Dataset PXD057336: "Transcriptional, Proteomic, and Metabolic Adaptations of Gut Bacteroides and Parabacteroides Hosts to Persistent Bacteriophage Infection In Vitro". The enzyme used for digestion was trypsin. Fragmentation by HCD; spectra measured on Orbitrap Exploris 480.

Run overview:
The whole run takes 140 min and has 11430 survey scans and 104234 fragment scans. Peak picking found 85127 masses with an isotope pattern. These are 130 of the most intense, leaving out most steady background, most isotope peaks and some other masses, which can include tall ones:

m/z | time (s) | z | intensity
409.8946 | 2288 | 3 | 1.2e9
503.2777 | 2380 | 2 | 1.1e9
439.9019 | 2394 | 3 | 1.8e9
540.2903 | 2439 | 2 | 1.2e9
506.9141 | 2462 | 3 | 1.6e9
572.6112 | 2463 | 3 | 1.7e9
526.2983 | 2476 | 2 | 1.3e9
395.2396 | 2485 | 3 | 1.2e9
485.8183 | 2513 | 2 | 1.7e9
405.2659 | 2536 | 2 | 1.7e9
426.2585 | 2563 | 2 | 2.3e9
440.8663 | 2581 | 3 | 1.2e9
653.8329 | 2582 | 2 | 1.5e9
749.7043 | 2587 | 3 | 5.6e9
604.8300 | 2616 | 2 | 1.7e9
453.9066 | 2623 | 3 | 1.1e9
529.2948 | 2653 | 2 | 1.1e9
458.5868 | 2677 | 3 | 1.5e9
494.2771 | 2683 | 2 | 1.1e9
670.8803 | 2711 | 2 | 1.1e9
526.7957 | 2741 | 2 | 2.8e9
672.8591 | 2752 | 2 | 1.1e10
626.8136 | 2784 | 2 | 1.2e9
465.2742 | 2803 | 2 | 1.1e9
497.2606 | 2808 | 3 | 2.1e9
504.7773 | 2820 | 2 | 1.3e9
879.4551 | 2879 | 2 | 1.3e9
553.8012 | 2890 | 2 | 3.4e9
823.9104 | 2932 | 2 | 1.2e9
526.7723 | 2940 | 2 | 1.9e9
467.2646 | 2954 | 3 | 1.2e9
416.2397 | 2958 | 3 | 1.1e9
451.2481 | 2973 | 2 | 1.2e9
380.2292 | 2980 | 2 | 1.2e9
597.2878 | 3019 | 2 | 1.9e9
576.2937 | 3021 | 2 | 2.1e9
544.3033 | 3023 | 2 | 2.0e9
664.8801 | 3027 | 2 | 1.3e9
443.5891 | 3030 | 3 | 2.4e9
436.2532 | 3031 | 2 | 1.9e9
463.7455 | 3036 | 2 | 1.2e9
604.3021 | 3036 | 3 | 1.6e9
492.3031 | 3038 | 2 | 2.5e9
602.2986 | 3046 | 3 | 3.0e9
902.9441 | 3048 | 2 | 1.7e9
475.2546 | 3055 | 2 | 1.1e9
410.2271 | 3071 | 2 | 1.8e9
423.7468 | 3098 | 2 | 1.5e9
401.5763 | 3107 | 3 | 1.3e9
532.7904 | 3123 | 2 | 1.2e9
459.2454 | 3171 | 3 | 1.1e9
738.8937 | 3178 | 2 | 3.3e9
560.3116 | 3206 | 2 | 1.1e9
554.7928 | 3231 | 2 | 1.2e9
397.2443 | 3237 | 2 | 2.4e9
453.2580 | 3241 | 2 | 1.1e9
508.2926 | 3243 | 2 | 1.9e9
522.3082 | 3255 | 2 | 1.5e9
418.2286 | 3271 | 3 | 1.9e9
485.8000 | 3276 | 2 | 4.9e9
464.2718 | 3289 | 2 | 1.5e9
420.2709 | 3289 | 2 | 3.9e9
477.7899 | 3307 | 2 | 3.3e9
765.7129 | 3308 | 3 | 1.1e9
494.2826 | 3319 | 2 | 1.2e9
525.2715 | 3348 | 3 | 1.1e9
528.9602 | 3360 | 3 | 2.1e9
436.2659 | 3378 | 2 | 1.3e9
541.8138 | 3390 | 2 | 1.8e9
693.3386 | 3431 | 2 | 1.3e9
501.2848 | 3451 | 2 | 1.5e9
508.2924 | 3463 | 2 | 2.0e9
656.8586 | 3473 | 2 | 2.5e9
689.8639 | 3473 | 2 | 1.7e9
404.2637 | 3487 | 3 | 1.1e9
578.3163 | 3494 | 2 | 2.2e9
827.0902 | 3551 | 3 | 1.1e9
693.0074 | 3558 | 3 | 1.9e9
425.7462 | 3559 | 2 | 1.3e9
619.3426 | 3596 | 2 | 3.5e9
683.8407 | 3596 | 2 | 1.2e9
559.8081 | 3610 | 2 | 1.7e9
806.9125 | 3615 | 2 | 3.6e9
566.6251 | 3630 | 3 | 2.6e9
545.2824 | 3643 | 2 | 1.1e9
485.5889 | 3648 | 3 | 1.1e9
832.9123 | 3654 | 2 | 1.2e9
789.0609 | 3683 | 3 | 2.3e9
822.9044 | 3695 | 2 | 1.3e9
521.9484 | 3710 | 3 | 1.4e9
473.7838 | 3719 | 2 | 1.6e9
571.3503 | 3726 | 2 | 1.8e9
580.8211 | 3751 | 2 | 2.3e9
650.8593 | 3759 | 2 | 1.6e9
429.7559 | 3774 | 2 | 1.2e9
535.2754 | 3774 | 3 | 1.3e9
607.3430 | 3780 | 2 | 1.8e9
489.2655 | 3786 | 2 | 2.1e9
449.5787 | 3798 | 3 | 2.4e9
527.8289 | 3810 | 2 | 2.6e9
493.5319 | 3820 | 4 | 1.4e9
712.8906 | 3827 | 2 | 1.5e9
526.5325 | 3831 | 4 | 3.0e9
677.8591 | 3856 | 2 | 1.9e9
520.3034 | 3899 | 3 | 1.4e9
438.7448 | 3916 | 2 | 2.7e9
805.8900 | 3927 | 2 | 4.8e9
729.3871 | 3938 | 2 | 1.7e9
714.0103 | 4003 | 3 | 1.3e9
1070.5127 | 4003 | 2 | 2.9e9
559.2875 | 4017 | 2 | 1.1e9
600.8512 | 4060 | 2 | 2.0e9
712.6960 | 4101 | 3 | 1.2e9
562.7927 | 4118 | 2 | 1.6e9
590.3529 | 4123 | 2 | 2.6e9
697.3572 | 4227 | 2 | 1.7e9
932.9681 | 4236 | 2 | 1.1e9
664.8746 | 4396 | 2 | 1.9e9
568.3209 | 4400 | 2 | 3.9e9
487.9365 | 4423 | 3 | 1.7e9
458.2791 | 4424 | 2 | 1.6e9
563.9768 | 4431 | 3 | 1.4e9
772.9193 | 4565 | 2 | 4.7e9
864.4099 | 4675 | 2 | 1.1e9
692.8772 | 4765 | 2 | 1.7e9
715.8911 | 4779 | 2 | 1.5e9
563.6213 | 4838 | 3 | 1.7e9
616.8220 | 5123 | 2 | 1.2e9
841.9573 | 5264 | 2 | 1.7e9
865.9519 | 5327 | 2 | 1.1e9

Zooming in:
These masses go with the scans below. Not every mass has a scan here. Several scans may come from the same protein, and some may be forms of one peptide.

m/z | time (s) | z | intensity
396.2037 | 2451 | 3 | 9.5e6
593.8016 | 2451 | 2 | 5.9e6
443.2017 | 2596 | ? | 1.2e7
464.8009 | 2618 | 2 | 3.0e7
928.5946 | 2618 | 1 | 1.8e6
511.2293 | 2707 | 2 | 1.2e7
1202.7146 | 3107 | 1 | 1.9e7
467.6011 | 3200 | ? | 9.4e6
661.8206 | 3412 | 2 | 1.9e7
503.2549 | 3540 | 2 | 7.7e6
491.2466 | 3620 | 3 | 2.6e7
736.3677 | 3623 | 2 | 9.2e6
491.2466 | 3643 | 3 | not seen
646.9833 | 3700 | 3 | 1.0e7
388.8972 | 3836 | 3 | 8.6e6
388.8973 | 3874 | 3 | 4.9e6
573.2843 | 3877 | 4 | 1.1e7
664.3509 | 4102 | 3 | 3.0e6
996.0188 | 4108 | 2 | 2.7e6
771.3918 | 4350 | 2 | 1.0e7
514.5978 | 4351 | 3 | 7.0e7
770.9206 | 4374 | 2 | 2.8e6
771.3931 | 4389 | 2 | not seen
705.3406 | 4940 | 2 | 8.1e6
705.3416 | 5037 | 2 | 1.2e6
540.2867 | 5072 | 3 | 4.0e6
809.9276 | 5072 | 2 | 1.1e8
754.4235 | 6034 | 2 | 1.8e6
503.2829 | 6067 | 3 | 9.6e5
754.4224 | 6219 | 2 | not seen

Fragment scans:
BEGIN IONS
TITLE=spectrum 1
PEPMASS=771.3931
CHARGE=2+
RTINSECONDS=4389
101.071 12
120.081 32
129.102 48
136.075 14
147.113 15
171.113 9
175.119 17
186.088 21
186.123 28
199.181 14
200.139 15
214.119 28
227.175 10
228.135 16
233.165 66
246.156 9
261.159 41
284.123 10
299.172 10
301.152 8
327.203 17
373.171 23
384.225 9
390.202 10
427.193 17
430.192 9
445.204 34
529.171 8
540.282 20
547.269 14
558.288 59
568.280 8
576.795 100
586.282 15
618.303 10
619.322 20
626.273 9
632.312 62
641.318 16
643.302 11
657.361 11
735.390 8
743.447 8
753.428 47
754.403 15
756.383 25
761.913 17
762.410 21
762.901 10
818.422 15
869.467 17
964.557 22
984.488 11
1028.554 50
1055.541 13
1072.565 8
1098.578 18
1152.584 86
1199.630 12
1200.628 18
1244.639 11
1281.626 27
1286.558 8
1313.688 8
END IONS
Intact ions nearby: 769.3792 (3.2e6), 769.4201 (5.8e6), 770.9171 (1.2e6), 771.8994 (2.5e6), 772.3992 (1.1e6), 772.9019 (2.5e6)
Sequences that fit:
  FIEPADLHAEMLR, probability 0.99
Protein: a variant or close relative of NADH-quinone oxidoreductase subunit C/D (nuoC, A0A412XXW4, Bacteroides intestinalis)
Peak annotations: y10++ (576.795), y10 (1152.584), a2 (233.165), y11-H2O++ (632.312), b5 (558.288), b2 (261.159), immonium F (120.081), y11 (1281.626), y6 (756.383), y5 (619.322), b5-H2O (540.282), y1 (175.119), y7 (869.467), y11++ (641.318), y9 (1055.541), y8 (984.488), b3 (390.202), internal PAD (284.123), y10-NH3++ (568.280)

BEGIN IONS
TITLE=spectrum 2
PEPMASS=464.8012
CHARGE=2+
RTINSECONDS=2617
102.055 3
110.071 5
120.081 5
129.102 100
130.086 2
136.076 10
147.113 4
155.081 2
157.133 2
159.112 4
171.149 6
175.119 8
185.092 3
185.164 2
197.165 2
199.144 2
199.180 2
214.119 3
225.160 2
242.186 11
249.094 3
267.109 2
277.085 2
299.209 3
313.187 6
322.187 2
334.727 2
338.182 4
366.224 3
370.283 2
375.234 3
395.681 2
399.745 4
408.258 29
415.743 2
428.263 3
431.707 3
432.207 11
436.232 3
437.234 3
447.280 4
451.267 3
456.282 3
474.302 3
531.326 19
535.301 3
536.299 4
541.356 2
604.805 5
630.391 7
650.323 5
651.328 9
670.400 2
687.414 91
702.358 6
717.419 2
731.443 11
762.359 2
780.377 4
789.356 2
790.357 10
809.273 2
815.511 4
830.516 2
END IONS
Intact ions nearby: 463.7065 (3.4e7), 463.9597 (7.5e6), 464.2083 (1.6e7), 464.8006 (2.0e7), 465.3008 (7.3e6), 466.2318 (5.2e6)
Sequences that fit:
  LKGVGVLSR, probability 0.99
Protein: NADH-quinone oxidoreductase subunit C/D (nuoC, A0A412XXW4, Bacteroides intestinalis)
Peak annotations: y7 (687.414), y8++ (408.258), y5 (531.326), b2 (242.186), y1 (175.119), y6 (630.391), internal GVGV (313.187), y8-NH3++ (399.745), y8 (815.511), y3 (375.234), y4 (474.302), b3 (299.209), internal GVG (214.119), precursor-NH3++ (456.282), b2-NH3 (225.160)

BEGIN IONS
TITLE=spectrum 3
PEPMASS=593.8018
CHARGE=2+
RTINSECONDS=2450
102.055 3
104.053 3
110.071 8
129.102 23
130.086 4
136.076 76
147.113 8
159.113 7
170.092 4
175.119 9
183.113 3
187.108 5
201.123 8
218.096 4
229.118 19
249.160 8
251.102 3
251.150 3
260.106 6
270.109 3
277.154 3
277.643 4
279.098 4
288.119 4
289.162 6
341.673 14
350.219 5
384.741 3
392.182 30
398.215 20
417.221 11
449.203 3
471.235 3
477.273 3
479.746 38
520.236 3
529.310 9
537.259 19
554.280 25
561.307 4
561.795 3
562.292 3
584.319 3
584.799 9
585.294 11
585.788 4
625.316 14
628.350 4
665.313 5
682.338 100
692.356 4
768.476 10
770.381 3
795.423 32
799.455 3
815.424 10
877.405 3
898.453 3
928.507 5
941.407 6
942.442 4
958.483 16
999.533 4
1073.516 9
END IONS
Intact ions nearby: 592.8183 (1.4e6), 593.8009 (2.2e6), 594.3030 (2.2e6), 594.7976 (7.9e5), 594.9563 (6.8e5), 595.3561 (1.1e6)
Sequences that fit:
  LDYLGAHQNR, probability 0.99
Protein: NADH-quinone oxidoreductase subunit C/D (nuoC, A0A412XXW4, Bacteroides intestinalis)
Peak annotations: y6 (682.338), immonium Y (136.076), y8++ (479.746), y7 (795.423), b3 (392.182), y4 (554.280), y7++ (398.215), b2 (229.118), y9++ (537.259), y8 (958.483), y5 (625.316), y6++ (341.673), precursor-NH3++ (585.294), y3 (417.221), y1 (175.119), y9 (1073.516), precursor-H2O++ (584.799), a2 (201.123), immonium H (110.071), internal YL-CO (249.160), y2 (289.162), y6-NH3 (665.313), internal DY (279.098), b5 (562.292), internal YL (277.154), y8-NH3++ (471.235), internal DY-CO (251.102), b7 (770.381), internal DYLG (449.203)

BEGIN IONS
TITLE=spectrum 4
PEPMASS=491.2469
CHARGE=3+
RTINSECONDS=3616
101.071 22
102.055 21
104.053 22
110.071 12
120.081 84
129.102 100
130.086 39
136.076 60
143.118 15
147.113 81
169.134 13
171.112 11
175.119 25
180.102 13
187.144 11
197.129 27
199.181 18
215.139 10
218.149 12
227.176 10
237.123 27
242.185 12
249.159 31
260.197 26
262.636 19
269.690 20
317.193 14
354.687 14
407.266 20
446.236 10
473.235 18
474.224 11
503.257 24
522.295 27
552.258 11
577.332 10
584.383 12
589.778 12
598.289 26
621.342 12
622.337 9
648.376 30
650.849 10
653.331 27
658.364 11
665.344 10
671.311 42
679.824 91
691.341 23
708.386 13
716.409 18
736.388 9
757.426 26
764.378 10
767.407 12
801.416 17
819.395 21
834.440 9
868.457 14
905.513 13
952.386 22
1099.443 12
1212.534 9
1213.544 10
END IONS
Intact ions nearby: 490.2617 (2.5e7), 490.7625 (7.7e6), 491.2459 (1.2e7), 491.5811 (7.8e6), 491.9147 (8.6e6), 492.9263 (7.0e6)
Sequences that fit:
  LYREEQMDFLK, probability 0.99
Protein: NADH-quinone oxidoreductase subunit C/D (nuoC, A0A412XXW4, Bacteroides intestinalis)
Peak annotations: y1-H2O (129.102), y10++ (679.824), immonium F (120.081), y1 (147.113), immonium Y (136.076), y10-NH3++ (671.311), y1-NH3 (130.086), a2 (249.159), y4 (522.295), y5 (653.331), y2 (260.197), y9++ (598.289), b5 (691.341), immonium Q (101.071), immonium M (104.053), immonium E (102.055), b6 (819.395), y3 (407.266), y2-H2O (242.185), y9-NH3++ (589.778), b9 isotope (1213.544), b9 (1212.534)
Apparently also in the isolation window: AM[+15.9949]HPVLEELKGQIGEAAR, 4+, precursor 492.01. Ions: y1 (175.119), y3 (317.193), y4 (446.236), y5 (503.257), b5 (552.258), b6 (665.344), y8 (801.416)

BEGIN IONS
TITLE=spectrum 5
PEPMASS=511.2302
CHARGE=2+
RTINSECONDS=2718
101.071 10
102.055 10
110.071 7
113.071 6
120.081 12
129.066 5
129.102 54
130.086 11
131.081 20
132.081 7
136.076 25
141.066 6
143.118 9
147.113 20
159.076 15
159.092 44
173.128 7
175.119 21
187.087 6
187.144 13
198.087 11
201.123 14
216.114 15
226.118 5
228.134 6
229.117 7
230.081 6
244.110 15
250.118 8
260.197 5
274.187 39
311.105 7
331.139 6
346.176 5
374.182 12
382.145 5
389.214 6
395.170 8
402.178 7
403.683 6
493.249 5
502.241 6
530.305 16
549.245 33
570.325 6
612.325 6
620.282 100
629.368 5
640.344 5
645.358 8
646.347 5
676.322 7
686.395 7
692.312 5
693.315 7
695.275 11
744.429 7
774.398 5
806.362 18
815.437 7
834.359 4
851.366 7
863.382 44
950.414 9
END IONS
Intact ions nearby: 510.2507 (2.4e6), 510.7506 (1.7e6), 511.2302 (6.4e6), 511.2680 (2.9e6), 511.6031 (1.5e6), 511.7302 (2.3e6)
Sequences that fit:
  ASGWAC[+57.0215]DVR, probability 0.99
Protein: NADH-quinone oxidoreductase subunit C/D (nuoC, A0A412XXW4, Bacteroides intestinalis)
Peak annotations: y5 (620.282), immonium W (159.092), y7 (863.382), y2 (274.187), y4 (549.245), y1 (175.119), a2 (131.081), y6 (806.362), b2 (159.076), internal GW-CO (216.114), internal GW (244.110), a4 (374.182), b3-H2O (198.087), y8 (950.414), y6-NH3++ (395.170), b4 (402.178), y6++ (403.683), b2-H2O (141.066), internal SGW (331.139), y3 (389.214)

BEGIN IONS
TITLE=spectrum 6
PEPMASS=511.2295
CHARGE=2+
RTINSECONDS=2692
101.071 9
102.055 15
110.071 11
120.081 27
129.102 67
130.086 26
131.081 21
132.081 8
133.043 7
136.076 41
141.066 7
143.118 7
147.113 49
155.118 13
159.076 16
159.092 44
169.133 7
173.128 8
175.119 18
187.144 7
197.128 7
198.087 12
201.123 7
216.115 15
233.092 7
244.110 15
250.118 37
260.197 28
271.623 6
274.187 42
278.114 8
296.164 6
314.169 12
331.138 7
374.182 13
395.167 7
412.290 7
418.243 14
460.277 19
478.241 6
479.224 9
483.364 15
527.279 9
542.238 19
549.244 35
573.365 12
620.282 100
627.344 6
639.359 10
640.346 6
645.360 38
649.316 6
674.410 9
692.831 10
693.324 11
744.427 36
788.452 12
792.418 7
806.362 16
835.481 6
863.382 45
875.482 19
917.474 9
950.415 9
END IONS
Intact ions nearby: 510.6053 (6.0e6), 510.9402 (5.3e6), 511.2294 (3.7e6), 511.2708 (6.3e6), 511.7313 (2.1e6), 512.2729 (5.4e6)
Same precursor as scan 5 and at about the same time. The peaks in common include scan 5's b2, y1, y2, y4, y5, y6, y7 and y8.
Sequences that fit:
  ASGWAC[+57.0215]DVR, probability 0.99
Protein: NADH-quinone oxidoreductase subunit C/D (nuoC, A0A412XXW4, Bacteroides intestinalis)
Peak annotations: y5 (620.282), y7 (863.382), immonium W (159.092), y2 (274.187), y4 (549.244), a2 (131.081), y1 (175.119), y6 (806.362), b2 (159.076), b3-H2O (198.087), y8 (950.415), internal SGW (331.138), y6-NH3++ (395.167), immonium C(cam) (133.043), b2-H2O (141.066)
Apparently also in the isolation window: M[+15.9949]KEHLSNTLAEIK, 3+, precursor 510.60. Ions: y1 (147.113), y2 (260.197), y4 (460.277), b4 (542.238), y6 (674.410), y7 (788.452), y8 (875.482)

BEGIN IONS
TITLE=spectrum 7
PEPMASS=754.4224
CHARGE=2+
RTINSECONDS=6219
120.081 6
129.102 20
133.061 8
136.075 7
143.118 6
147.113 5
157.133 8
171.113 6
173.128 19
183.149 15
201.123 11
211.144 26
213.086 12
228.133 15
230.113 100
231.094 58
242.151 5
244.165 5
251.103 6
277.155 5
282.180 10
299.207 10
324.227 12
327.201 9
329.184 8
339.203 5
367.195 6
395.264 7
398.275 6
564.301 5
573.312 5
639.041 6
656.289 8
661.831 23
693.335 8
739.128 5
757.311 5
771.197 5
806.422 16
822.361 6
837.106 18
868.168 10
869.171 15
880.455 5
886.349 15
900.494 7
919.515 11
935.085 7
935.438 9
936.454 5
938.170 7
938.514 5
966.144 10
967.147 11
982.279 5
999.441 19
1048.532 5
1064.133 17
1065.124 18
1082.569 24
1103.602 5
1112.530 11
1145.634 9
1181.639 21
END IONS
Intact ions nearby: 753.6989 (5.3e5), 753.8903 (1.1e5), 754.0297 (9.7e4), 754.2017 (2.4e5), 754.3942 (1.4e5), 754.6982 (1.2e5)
Sequences that fit:
  GLGVVYLLESTATGK, probability 0.99
Protein: NADH-quinone oxidoreductase subunit C/D (nuoC, A0A412XXW4, Bacteroides intestinalis)
Peak annotations: y10 (1082.569), y11 (1181.639), y1-H2O (129.102), y8 (806.422), b3 (228.133), y9 (919.515), a4 (299.207), b4 (327.201), y7 (693.335), immonium Y (136.075), b2 (171.113), a2 (143.118), y1 (147.113), y6 (564.301)

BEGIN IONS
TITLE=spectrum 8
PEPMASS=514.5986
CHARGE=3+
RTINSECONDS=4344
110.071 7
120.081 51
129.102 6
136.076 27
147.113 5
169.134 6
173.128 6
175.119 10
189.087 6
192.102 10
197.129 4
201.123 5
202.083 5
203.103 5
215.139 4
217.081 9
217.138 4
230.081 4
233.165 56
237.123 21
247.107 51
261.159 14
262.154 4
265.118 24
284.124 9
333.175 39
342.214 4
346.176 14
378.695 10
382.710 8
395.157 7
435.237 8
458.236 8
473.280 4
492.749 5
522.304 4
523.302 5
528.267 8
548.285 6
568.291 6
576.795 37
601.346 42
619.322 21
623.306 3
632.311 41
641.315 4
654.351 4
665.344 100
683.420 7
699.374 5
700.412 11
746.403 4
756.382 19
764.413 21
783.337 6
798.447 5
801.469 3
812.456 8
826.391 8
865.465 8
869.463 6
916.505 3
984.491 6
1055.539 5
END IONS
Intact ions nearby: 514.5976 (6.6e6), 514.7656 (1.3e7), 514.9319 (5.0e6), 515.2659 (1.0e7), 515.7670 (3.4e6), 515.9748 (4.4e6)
Same neutral mass as scan 1, in a different charge state. Recurring here: that scan's b2, y1, y5, y6, y7, y8, y10++ and y11++.
Sequences that fit:
  FIEPADLHAEMLR, probability 0.99
Protein: a variant or close relative of NADH-quinone oxidoreductase subunit C/D (nuoC, A0A412XXW4, Bacteroides intestinalis)
Peak annotations: a2 (233.165), immonium F (120.081), y11-H2O++ (632.311), y10++ (576.795), y5 (619.322), y6 (756.382), b2 (261.159), y1 (175.119), y6++ (378.695), internal PAD (284.124), y7++ (435.237), y9++ (528.267), immonium H (110.071), y4 (548.285), y7 (869.463), y8 (984.491), y8++ (492.749), y11++ (641.315)
Apparently also in the isolation window: YTVPVM[+15.9949]FR, 2+, precursor 514.77. Ions: b2 (265.118), y4 (568.291), y5 (665.344), y6 (764.413), y7 (865.465)

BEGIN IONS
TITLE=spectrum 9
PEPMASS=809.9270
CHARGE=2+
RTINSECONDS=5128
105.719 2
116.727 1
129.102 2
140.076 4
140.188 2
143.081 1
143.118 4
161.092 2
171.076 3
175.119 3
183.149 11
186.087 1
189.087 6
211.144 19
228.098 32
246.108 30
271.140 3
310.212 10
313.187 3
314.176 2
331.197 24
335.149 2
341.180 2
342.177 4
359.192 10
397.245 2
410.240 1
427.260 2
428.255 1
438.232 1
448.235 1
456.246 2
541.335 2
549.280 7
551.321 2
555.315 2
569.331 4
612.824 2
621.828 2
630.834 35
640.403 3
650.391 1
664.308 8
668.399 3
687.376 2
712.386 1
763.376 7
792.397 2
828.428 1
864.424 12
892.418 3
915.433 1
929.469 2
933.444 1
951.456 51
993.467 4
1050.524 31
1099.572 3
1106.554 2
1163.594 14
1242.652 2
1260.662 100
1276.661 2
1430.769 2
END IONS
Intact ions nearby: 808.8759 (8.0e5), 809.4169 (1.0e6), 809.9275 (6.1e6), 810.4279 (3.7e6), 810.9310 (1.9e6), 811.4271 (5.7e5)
Sequences that fit:
  STGLPLVSTVDTIC[+57.0215]R, probability 0.99
Protein: NADH-quinone oxidoreductase subunit C/D (nuoC, A0A412XXW4, Bacteroides intestinalis)
Peak annotations: y11 (1260.662), y8 (951.456), y11++ (630.834), b3-H2O (228.098), y9 (1050.524), b3 (246.108), a4 (331.197), internal LP (211.144), y7 (864.424), internal LP-CO (183.149), internal PLV (310.212), b4 (359.192), y5 (664.308), y6 (763.376), y4 (549.280), b2 (189.087), b6 (569.331), b7 (668.399), a7 (640.403), y1 (175.119), b2-H2O (171.076), y11-H2O++ (621.828), b4-H2O (341.180), y2 (335.149), internal PLVS (397.245), b5 (456.246), a2 (161.092), y13 (1430.769), a6 (541.335), y11-H2O (1242.652), y12++ (687.376), b6-H2O (551.321), b7-H2O (650.391), b5-H2O (438.232), y8-H2O (933.444), y3 (448.235)

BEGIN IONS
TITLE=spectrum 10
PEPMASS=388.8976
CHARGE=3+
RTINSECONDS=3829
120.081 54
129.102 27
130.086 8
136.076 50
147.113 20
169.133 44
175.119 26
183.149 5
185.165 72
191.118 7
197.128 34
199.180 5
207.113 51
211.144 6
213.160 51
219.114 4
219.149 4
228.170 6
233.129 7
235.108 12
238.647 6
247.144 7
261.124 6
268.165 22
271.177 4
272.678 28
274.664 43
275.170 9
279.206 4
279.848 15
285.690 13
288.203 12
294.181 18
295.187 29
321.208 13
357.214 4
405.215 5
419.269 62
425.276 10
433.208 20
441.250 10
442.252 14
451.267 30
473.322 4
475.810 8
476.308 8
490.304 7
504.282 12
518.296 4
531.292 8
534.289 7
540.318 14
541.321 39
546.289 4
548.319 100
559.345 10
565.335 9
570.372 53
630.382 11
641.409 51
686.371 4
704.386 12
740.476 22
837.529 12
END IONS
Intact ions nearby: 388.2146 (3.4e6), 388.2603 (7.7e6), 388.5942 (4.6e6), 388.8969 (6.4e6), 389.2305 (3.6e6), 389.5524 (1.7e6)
Sequences that fit:
  VKEFIPYLR, probability 0.99
Protein: NADH-quinone oxidoreductase subunit C/D (nuoC, A0A412XXW4, Bacteroides intestinalis)
Peak annotations: y4 (548.319), immonium F (120.081), immonium Y (136.076), y4++ (274.664), y3 (451.267), y1 (175.119), y2 (288.203), b4 (504.282), y4-NH3 (531.292), b2 (228.170), b2-NH3 (211.144), internal KEF (405.215), y2-NH3 (271.177), b3 (357.214), internal KEFI (518.296)
Apparently also in the isolation window: LVIPVAPGLKR, 3+, precursor 388.26. Ions: b2 (213.160), y4 (473.322), y5 (570.372), y6 (641.409), y7 (740.476), y8 (837.529)

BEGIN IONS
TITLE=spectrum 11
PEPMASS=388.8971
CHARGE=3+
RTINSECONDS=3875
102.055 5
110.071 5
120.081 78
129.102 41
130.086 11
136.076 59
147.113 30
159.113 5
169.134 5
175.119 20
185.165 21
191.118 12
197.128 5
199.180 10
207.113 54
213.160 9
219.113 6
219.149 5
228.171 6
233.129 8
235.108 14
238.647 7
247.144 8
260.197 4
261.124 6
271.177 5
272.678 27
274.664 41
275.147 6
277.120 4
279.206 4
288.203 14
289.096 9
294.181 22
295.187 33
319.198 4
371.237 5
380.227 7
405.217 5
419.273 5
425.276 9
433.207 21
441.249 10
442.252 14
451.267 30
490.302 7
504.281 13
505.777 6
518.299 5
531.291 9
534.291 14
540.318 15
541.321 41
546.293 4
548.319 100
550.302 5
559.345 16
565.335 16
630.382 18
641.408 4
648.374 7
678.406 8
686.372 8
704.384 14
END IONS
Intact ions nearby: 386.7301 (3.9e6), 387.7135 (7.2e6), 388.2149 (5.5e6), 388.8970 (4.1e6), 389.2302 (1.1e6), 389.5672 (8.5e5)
Same precursor as scan 10. Recurring here: scan 10's b2, b4, y1, y2, y3, y4 and y4++.
Sequences that fit:
  VKEFIPYLR, probability 0.99
Protein: NADH-quinone oxidoreductase subunit C/D (nuoC, A0A412XXW4, Bacteroides intestinalis)
Peak annotations: y4 (548.319), immonium F (120.081), immonium Y (136.076), y4++ (274.664), y3 (451.267), y1 (175.119), y2 (288.203), b4 (504.281), y4-NH3 (531.291), b2 (228.171), internal KEF (405.217), immonium E (102.055), y2-NH3 (271.177), internal KEFI (518.299)

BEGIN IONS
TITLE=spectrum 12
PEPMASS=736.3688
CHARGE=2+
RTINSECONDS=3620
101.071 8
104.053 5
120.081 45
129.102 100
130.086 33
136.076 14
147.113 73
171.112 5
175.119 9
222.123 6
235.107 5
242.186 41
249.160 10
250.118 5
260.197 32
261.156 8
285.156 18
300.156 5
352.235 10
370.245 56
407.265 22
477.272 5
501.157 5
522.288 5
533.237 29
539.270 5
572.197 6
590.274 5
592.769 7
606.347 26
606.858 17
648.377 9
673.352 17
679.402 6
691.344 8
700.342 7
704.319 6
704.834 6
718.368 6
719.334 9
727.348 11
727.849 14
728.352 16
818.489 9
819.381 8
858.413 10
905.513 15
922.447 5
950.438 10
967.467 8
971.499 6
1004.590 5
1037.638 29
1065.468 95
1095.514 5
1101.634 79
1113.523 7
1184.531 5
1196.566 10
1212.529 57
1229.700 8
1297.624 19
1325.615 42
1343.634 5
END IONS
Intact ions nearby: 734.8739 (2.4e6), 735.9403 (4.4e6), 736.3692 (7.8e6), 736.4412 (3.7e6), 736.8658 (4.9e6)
Same neutral mass as scan 4, at another charge and at about the same time. Recurring here: scan 4's b5, b9, y1, y2, y3 and y4.
Sequences that fit:
  LYREEQMDFLK, probability 0.99
Protein: NADH-quinone oxidoreductase subunit C/D (nuoC, A0A412XXW4, Bacteroides intestinalis)
Peak annotations: y1-H2O (129.102), b8 (1065.468), y1 (147.113), b9 (1212.529), immonium F (120.081), b10 (1325.615), y2-H2O (242.186), y1-NH3 (130.086), y2 (260.197), b8++ (533.237), y3 (407.265), a10 (1297.624), precursor-NH3++ isotope (728.352), immonium Y (136.076), precursor-NH3++ (727.849), b7 (950.438), a2 (249.160), b5 (691.344), immonium Q (101.071), a7 (922.447), immonium M (104.053), y4 (522.288)

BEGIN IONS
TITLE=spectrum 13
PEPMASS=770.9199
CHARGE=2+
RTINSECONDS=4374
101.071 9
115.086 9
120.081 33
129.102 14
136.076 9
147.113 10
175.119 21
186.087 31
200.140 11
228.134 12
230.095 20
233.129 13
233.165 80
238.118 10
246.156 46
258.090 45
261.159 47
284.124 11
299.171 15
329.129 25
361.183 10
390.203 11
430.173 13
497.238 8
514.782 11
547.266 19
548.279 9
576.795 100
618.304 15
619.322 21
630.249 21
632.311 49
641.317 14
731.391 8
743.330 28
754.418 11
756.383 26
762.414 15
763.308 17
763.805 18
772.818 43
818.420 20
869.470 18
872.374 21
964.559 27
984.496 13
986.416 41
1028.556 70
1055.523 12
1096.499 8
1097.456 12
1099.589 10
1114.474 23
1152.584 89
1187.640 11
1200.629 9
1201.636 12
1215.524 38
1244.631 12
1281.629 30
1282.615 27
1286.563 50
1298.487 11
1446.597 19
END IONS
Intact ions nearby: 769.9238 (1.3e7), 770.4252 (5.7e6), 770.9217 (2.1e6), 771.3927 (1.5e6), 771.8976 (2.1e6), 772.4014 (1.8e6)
Sequences that fit:
  FIKPADLHAEMLR, probability 0.99
Protein: NADH-quinone oxidoreductase subunit C/D (nuoC, A0A412XXW4, Bacteroides intestinalis)
Peak annotations: y10++ (576.795), y10 (1152.584), a2 (233.165), b2 (261.159), immonium F (120.081), y6 (756.383), y1 (175.119), y5 (619.322), y7 (869.470), precursor-NH3++ (762.414), y8 (984.496), y9 (1055.523), internal PAD (284.124), y4 (548.279)

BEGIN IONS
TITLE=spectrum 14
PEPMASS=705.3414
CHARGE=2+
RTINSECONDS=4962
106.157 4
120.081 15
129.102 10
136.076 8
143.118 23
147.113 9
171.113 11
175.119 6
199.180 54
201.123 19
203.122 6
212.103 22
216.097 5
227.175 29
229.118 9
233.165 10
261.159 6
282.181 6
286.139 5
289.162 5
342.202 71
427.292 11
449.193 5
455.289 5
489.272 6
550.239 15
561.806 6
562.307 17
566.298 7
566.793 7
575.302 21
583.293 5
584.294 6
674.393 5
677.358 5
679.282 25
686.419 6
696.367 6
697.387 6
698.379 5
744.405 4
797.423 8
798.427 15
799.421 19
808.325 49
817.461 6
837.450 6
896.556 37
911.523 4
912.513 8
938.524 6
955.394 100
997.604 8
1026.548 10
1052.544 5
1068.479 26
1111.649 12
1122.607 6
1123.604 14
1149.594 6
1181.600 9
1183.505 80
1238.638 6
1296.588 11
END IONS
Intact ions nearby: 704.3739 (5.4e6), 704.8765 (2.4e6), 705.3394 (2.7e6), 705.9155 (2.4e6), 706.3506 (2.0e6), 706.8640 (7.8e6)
Sequences that fit:
  ILDIFEETC[+57.0215]GGR, probability 0.99
Protein: NADH-quinone oxidoreductase subunit C/D (nuoC, A0A412XXW4, Bacteroides intestinalis)
Peak annotations: y8 (955.394), y10 (1183.505), b3 (342.202), a2 (199.180), y7 (808.325), b2 (227.175), y9 (1068.479), y6 (679.282), immonium F (120.081), y5 (550.239), a4 (427.292), y11 (1296.588), internal IF-CO (233.165), internal LD (229.118), internal IF (261.159), internal LDIF (489.272), y1 (175.119), y4 (449.193), y3 (289.162), b4 (455.289)
Apparently also in the isolation window: ISVNTPIAQGLLGK, 2+, precursor 705.92. Ions: y1 (147.113), b2 (201.123), y7 (686.419), y9 (896.556), y10 (997.604), y11 (1111.649)

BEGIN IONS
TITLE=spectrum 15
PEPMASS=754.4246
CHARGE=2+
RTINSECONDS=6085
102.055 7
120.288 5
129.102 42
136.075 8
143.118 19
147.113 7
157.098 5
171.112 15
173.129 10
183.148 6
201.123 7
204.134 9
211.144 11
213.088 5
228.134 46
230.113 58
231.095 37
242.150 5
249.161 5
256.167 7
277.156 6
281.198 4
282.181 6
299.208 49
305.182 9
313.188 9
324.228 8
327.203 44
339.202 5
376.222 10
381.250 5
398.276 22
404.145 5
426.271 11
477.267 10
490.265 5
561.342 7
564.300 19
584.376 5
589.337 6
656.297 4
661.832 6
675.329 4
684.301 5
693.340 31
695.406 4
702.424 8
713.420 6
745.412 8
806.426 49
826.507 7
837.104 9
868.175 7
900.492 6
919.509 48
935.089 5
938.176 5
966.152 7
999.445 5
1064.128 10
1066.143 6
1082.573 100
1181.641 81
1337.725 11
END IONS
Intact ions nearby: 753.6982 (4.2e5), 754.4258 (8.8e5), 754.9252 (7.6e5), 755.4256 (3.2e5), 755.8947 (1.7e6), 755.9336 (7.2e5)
The same precursor as scan 7, but 2 min earlier. Shared peaks include that scan's b4, y1, y6, y7, y8, y9, y10 and y11.
Sequences that fit:
  GLGVVYLLESTATGK, probability 0.99
Protein: NADH-quinone oxidoreductase subunit C/D (nuoC, A0A412XXW4, Bacteroides intestinalis)
Peak annotations: y10 (1082.573), y11 (1181.641), internal ATG (230.113), y8 (806.426), a4 (299.208), y9 (919.509), b3 (228.134), b4 (327.203), y1-H2O (129.102), y7 (693.340), a5 (398.276), a2 (143.118), y6 (564.300), b2 (171.112), b5 (426.271), y13 (1337.725), y5 (477.267), y4 (376.222), y2 (204.134), y3 (305.182), immonium Y (136.075), precursor-H2O++ (745.412), b7 (702.424), immonium E (102.055), y1 (147.113), a6 (561.342), internal GVV (256.167), internal YL (277.156), b6 (589.337), internal YL-CO (249.161), internal GV (157.098), y7-H2O (675.329)

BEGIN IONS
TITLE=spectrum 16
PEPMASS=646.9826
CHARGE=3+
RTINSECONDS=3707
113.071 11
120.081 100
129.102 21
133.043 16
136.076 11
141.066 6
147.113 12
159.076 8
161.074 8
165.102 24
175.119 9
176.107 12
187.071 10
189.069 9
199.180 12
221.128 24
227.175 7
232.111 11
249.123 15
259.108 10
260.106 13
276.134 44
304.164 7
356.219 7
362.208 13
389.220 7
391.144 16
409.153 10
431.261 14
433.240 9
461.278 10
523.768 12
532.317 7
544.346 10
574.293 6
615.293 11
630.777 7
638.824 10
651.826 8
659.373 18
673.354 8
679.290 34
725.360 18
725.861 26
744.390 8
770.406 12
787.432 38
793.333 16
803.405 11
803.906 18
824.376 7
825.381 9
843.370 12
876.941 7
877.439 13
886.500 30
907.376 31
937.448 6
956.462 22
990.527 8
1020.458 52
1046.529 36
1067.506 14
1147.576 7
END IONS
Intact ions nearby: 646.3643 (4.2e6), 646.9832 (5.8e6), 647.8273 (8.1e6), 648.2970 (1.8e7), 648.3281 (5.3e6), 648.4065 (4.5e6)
Sequences that fit:
  GEFGVFLESHGDKTPYR, probability 0.90
Protein: NADH-quinone oxidoreductase subunit C/D (nuoC, A0A412XXW4, Bacteroides intestinalis)
Peak annotations: immonium F (120.081), y12++ isotope (725.861), y8-NH3 (956.462), y14++ isotope (803.906), y12++ (725.360), y15++ isotope (877.439), y14++ (803.405), immonium Y (136.076), b2 (187.071), y1 (175.119), a2 (159.076), y11++ (651.826), y15++ (876.941), internal FGV (304.164)
Apparently also in the isolation window: FTC[+57.0215]VQDIGNLK, 2+, precursor 647.83. Ions: y1 (147.113), b2 (249.123), b3 (409.153), y4 (431.261), y5 (544.346), y6 (659.373), y7 (787.432), y8 (886.500), y9 (1046.529), y10 (1147.576)

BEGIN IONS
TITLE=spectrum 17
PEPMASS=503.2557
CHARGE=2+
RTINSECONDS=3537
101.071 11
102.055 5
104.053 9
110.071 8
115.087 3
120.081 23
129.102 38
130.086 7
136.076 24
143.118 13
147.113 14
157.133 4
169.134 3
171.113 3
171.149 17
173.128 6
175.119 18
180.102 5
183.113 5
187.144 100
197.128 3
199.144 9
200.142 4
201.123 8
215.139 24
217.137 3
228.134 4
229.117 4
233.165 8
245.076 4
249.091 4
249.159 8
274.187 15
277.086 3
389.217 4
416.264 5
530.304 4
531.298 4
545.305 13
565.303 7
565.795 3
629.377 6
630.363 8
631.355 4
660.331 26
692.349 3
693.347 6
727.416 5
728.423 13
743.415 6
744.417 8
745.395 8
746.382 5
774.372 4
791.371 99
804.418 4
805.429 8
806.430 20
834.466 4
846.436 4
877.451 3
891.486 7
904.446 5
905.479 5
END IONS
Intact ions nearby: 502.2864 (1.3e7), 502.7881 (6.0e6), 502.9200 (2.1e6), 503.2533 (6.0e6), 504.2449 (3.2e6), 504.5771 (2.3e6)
Sequences that fit:
  TIMDELQR, probability 0.99
Protein: NADH-quinone oxidoreductase subunit C/D (nuoC, A0A412XXW4, Bacteroides intestinalis)
Peak annotations: a2 (187.144), y6 (791.371), y5 (660.331), b2 (215.139), y1 (175.119), y4 (545.305), immonium Q (101.071), immonium M (104.053), immonium E (102.055), y3 (416.264), internal DE (245.076), b2-H2O (197.128)

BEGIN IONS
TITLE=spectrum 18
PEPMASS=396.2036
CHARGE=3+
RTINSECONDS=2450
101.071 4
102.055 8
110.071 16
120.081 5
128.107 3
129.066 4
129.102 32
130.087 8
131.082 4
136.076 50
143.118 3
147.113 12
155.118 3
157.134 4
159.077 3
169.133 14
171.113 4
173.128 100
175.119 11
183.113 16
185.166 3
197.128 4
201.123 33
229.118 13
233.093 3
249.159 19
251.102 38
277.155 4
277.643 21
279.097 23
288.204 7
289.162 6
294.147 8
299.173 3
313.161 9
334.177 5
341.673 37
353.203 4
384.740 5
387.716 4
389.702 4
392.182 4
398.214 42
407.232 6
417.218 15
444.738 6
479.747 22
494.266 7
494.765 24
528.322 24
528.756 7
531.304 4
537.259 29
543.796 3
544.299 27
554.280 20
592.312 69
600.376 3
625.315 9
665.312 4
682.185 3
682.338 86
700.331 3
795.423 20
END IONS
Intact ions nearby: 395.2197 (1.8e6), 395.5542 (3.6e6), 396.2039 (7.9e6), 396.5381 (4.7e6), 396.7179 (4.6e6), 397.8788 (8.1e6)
The same neutral mass as scan 3, at another charge and at about the same time. Recurring here: scan 3's y4, y5, y6, y6++, y7, y7++, y8++ and y9++.
Sequences that fit:
  LDYLGAHQNR, probability 0.99
Protein: NADH-quinone oxidoreductase subunit C/D (nuoC, A0A412XXW4, Bacteroides intestinalis)
Peak annotations: y6 (682.338), immonium Y (136.076), y7++ (398.214), internal DY-CO (251.102), y6++ (341.673), a2 (201.123), y9++ (537.259), internal DY (279.097), y8++ (479.747), y4++ (277.643), y7 (795.423), y4 (554.280), internal YL-CO (249.159), immonium H (110.071), y3 (417.218), b2 (229.118), y1 (175.119), y5 (625.315), y5++ (313.161), y2 (289.162), internal YLG (334.177), internal LG (171.113), b3 (392.182), internal YL (277.155), y6-NH3 (665.312), internal GA (129.066), immonium Q (101.071), y7-NH3++ (389.702), internal LG-CO (143.118)

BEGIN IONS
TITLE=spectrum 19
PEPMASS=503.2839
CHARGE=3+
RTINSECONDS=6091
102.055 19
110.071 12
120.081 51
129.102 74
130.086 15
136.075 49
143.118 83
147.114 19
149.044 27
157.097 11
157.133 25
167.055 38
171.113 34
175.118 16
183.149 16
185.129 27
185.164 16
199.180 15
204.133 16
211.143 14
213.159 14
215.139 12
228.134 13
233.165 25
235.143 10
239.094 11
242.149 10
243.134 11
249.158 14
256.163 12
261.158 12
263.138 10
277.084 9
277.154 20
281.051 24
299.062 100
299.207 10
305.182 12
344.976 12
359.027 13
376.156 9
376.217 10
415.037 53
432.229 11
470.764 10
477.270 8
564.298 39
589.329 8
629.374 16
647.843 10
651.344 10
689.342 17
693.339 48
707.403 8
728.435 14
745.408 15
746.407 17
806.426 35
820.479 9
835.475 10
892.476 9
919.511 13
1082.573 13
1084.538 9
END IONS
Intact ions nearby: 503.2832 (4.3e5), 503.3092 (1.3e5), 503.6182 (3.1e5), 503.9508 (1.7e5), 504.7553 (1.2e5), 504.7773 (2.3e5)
Same neutral mass as scan 7, in a different charge state, but 2 min earlier. The peaks in common include that scan's b2, b3, y1, y6, y7, y8, y9 and y10.
Sequences that fit:
  GLGVVYLLESTATGK, probability 0.99
Protein: NADH-quinone oxidoreductase subunit C/D (nuoC, A0A412XXW4, Bacteroides intestinalis)
Peak annotations: a2 (143.118), y1-H2O (129.102), immonium Y (136.075), y7 (693.339), y6 (564.298), y8 (806.426), b2 (171.113), y1 (147.114), immonium E (102.055), y2 (204.133), y1-NH3 (130.086), y9 (919.511), b3 (228.134), y10 (1082.573), internal GVV (256.163), y3 (305.182), y4 (376.217), b6 (589.329), y5 (477.270)

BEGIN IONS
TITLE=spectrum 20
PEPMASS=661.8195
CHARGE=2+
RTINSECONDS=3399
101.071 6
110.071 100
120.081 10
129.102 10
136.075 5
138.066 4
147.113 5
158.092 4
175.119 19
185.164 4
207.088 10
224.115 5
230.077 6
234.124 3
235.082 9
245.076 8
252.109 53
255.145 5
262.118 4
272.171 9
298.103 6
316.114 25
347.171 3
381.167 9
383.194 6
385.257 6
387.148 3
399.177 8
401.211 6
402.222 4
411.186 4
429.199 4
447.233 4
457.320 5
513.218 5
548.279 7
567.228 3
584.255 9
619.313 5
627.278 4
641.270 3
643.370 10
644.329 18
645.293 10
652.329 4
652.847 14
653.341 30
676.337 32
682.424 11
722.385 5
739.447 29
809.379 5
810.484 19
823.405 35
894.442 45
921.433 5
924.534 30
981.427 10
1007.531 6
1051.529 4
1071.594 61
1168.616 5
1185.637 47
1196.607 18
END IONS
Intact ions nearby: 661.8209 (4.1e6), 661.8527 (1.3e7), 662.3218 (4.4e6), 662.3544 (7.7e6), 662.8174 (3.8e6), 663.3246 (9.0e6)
Sequences that fit:
  EDAIAFGATGGTGR, probability 0.99
Protein: NADH-quinone oxidoreductase subunit C/D (nuoC, A0A412XXW4, Bacteroides intestinalis)
Peak annotations: y10 (894.442), y9 (823.405), y8 (676.337), b3 (316.114), y1 (175.119), immonium F (120.081), b2 (245.076), y6 (548.279), b3-H2O (298.103), y11 (1007.531), y7 (619.313), b4-H2O (411.186), y5 (447.233), y1-NH3 (158.092), b4 (429.199), internal AFGA (347.171)
Apparently also in the isolation window: HNFNAGPSILPR, 2+, precursor 661.85. Ions: b2 (252.109), y2 (272.171), y3 (385.257), b3 (399.177), b4 (513.218), b5 (584.255), y6 (682.424), y7 (739.447), y8 (810.484), b10 (1051.529), y10 (1071.594), y11 (1185.637)

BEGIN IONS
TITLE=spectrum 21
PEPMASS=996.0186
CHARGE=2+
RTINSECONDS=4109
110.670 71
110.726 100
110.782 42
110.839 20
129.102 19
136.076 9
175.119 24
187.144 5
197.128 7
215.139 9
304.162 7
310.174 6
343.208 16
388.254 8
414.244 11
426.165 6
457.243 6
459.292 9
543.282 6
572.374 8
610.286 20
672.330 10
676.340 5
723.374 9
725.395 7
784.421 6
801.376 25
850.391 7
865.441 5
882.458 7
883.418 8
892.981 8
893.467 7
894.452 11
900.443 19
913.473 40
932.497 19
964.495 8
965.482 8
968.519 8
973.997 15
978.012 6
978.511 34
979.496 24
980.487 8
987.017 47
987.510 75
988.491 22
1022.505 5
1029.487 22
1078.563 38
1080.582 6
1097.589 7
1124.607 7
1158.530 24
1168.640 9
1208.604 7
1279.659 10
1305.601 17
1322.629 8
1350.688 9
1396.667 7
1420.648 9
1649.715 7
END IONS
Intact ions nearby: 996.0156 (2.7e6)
Relative to scan 20, this peptide measures about 668.40 Da heavier. Shared peaks include that scan's y1, y8 and y10. Moved by the same mass: that scan's b2 to 913.473 (b9 here), b4 to 1097.589 (b11 here).
Sequences that fit:
  GVGVLSREDAIAFGATGGTGR, probability 0.90
Protein: NADH-quinone oxidoreductase subunit C/D (nuoC, A0A412XXW4, Bacteroides intestinalis)
Peak annotations: precursor-NH3++ (987.510), precursor-H2O++ (987.017), b9 (913.473), y12 (1078.563), y1 (175.119), a2 (129.102), b20-NH3++ (900.443), y14-NH3 (1305.601), y10 (894.452), b12 (1168.640), y14 (1322.629), b11 (1097.589), b11-NH3 (1080.582), y8 (676.340)

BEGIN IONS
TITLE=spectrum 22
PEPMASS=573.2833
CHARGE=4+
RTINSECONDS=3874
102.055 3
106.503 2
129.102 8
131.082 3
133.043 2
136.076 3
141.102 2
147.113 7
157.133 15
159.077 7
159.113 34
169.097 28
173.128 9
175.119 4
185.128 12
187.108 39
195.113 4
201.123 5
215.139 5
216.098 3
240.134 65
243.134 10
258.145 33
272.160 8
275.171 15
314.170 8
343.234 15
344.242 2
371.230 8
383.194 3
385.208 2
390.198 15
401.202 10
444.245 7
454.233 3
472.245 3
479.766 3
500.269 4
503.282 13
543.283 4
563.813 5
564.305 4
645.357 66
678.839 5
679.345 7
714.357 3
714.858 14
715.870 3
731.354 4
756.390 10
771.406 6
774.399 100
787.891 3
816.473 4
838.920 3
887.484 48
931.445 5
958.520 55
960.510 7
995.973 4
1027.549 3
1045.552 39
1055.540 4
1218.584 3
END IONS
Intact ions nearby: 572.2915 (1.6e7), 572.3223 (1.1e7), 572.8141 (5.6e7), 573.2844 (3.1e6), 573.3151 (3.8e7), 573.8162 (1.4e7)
Sequences that fit:
  VSLEGETIDKIDANC[+57.0215]GYIHR, probability 0.90
Protein: NADH-quinone oxidoreductase subunit C/D (nuoC, A0A412XXW4, Bacteroides intestinalis)
Peak annotations: y5 (645.357), b2 (187.108), a2 (159.113), b2-H2O (169.097), internal GETI (401.202), y16++ (931.445), b10-NH3 (1055.540), y17++ (995.973), y12++ (731.354), y1 (175.119), internal DKID (472.245), immonium E (102.055), y13++ (787.891), y10 (1218.584), immonium Y (136.076), immonium C(cam) (133.043)

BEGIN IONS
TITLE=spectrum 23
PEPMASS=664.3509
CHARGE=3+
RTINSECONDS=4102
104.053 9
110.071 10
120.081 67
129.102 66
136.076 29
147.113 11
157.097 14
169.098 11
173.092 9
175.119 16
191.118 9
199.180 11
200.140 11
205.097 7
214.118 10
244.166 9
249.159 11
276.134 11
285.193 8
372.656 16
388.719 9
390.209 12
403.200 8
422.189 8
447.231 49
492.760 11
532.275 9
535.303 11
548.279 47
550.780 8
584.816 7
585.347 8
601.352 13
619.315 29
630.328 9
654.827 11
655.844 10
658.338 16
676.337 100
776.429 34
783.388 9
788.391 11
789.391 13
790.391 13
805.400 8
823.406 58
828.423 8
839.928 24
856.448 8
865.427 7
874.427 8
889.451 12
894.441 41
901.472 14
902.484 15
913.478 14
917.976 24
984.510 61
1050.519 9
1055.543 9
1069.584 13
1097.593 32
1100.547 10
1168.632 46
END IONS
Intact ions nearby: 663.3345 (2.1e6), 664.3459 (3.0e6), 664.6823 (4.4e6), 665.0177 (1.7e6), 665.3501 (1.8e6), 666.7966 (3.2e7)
Same neutral mass as scan 21, at another charge and at about the same time. The peaks in common include that scan's b9, b11, b12, y1, y8 and y10.
Sequences that fit:
  GVGVLSREDAIAFGATGGTGR, probability 0.99
Protein: NADH-quinone oxidoreductase subunit C/D (nuoC, A0A412XXW4, Bacteroides intestinalis)
Peak annotations: y8 (676.337), immonium F (120.081), a2 (129.102), b10 (984.510), y9 (823.406), y5 (447.231), y6 (548.279), b12 (1168.632), y10 (894.441), b11 (1097.593), y7 (619.315), y17++ (839.928), y19++ (917.976), y1 (175.119), precursor-H2O+++ (658.338), b2 (157.097), b9 (913.478), y4 (390.209), b10++ (492.760), internal AFG (276.134), b3 (214.118), y16++ (783.388), internal AT (173.092), y9-H2O++ (403.200), y9-H2O (805.400), internal FG (205.097), b12++ (584.816)

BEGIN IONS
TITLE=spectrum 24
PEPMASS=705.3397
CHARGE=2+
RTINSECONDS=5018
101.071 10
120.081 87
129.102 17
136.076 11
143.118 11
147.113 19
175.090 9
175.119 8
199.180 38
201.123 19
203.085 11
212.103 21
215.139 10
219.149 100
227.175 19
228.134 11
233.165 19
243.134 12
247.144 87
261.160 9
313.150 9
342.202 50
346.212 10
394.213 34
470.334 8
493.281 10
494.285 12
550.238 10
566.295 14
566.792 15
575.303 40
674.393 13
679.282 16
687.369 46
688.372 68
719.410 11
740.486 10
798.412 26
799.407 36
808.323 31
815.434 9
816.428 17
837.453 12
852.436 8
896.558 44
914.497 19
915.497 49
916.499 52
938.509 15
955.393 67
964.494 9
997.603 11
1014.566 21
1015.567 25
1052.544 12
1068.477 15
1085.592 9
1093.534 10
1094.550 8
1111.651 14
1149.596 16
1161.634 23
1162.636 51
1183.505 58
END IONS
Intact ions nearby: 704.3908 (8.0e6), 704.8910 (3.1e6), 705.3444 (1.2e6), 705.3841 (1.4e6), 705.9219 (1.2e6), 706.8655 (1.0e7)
Same precursor as scan 14. The peaks in common include that scan's b3, y1, y5, y6, y7, y8, y9 and y10.
Sequences that fit:
  ILDIFEETC[+57.0215]GGR, probability 0.99
Protein: NADH-quinone oxidoreductase subunit C/D (nuoC, A0A412XXW4, Bacteroides intestinalis)
Peak annotations: immonium F (120.081), y8 (955.393), y10 (1183.505), b3 (342.202), a2 (199.180), y7 (808.323), b2 (227.175), y6 (679.282), y9 (1068.477), y5 (550.238), y1 (175.119)
Apparently also in the isolation window: FVFVVQPDNTLK, 2+, precursor 703.89. Ions: y1 (147.113), b2 (247.144), b3 (394.213), b4 (493.281), y6 (687.369), y8 (914.497)

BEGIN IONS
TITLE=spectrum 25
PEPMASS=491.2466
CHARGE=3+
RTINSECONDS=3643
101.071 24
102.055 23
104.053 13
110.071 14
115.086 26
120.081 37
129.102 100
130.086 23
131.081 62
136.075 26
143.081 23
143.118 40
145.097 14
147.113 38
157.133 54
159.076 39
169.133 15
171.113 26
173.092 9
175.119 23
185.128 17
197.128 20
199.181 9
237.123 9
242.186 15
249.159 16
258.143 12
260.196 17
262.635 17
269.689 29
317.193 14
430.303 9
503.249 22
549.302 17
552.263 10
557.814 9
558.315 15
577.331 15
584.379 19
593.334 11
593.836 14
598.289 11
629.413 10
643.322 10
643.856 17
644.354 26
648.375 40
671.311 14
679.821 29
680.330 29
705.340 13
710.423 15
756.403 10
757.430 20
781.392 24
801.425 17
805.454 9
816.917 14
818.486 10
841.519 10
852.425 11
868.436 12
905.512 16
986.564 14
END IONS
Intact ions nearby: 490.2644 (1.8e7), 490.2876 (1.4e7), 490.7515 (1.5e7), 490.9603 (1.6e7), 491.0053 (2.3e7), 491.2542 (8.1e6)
Same precursor as scan 4 and at about the same time. Shared peaks include that scan's y1, y2, y9++ and y10++.
Sequences that fit:
  LYREEQMDFLK, probability 0.99
Protein: NADH-quinone oxidoreductase subunit C/D (nuoC, A0A412XXW4, Bacteroides intestinalis)
Peak annotations: y1-H2O (129.102), y1 (147.113), immonium F (120.081), y10++ (679.821), immonium Y (136.075), y6 (781.392), immonium Q (101.071), immonium E (102.055), y1-NH3 (130.086), y2 (260.196), a2 (249.159), y2-H2O (242.186), y10-NH3++ (671.311), immonium M (104.053), y9++ (598.289)

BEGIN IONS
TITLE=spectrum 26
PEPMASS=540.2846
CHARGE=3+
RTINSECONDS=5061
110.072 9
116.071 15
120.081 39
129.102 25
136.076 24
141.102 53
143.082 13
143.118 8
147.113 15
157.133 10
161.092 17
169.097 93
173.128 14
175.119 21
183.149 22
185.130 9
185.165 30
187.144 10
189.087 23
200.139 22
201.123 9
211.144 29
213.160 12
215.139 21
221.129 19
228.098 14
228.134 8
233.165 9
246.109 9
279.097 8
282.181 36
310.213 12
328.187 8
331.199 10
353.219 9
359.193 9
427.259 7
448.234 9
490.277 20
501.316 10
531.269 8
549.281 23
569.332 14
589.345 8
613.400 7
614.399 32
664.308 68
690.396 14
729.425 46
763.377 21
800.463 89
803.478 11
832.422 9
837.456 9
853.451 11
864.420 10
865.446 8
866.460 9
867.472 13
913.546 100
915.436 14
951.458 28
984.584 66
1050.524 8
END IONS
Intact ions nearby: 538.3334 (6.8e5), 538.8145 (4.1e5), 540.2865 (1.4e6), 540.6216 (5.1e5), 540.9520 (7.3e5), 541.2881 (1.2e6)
Same neutral mass as scan 9, at another charge. Shared peaks include scan 9's y1, y3, y4, y5, y6, y7, y8 and y9.
Sequences that fit:
  STGLPLVSTVDTIC[+57.0215]R, probability 0.99
Protein: NADH-quinone oxidoreductase subunit C/D (nuoC, A0A412XXW4, Bacteroides intestinalis)
Peak annotations: y5 (664.308), y8 (951.458), y4 (549.281), b2 (189.087), y1 (175.119), y6 (763.377), a2 (161.092), b3-H2O (228.098), b6 (569.332), internal PLV (310.213), a4 (331.199), y7 (864.420), b3 (246.109), y3 (448.234), b4 (359.193), y9 (1050.524), y4-H2O (531.269)

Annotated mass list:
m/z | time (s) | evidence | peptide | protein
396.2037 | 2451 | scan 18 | LDYLGAHQNR | nuoC
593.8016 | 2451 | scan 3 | LDYLGAHQNR | nuoC
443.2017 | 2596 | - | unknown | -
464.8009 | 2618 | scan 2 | LKGVGVLSR | nuoC
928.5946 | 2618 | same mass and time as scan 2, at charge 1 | LKGVGVLSR | nuoC
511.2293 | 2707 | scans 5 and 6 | ASGWAC[+57.0215]DVR | nuoC
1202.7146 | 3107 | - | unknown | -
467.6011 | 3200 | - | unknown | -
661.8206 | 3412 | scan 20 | EDAIAFGATGGTGR | nuoC
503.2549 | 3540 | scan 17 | TIMDELQR | nuoC
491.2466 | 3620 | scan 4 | LYREEQMDFLK | nuoC
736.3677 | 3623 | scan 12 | LYREEQMDFLK | nuoC
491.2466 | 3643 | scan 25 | LYREEQMDFLK | nuoC
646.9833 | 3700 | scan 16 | GEFGVFLESHGDKTPYR | nuoC
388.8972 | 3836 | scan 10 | VKEFIPYLR | nuoC
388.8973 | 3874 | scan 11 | VKEFIPYLR | nuoC
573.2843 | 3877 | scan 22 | VSLEGETIDKIDANC[+57.0215]GYIHR | nuoC
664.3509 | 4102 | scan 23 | GVGVLSREDAIAFGATGGTGR | nuoC
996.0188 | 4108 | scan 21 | GVGVLSREDAIAFGATGGTGR | nuoC
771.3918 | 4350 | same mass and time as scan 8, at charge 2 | FIEPADLHAEMLR | a variant or close relative of nuoC
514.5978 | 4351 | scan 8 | FIEPADLHAEMLR | a variant or close relative of nuoC
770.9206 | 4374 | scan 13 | FIKPADLHAEMLR | nuoC
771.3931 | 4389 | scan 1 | FIEPADLHAEMLR | a variant or close relative of nuoC
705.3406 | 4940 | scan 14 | ILDIFEETC[+57.0215]GGR | nuoC
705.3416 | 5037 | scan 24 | ILDIFEETC[+57.0215]GGR | nuoC
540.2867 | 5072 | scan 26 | STGLPLVSTVDTIC[+57.0215]R | nuoC
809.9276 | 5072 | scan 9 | STGLPLVSTVDTIC[+57.0215]R | nuoC
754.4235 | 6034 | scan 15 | GLGVVYLLESTATGK | nuoC
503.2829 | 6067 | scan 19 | GLGVVYLLESTATGK | nuoC
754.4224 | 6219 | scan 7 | GLGVVYLLESTATGK | nuoC

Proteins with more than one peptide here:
- Scans 1, 2, 3, 4, 5, 6, 7, 8, 9, 10, 11, 12, 13, 14, 15, 16, 17, 18, 19, 20, 21, 22, 23, 24, 25 and 26: 15 peptides of NADH-quinone oxidoreductase subunit C/D (nuoC, A0A412XXW4, Bacteroides intestinalis) or of its close relatives.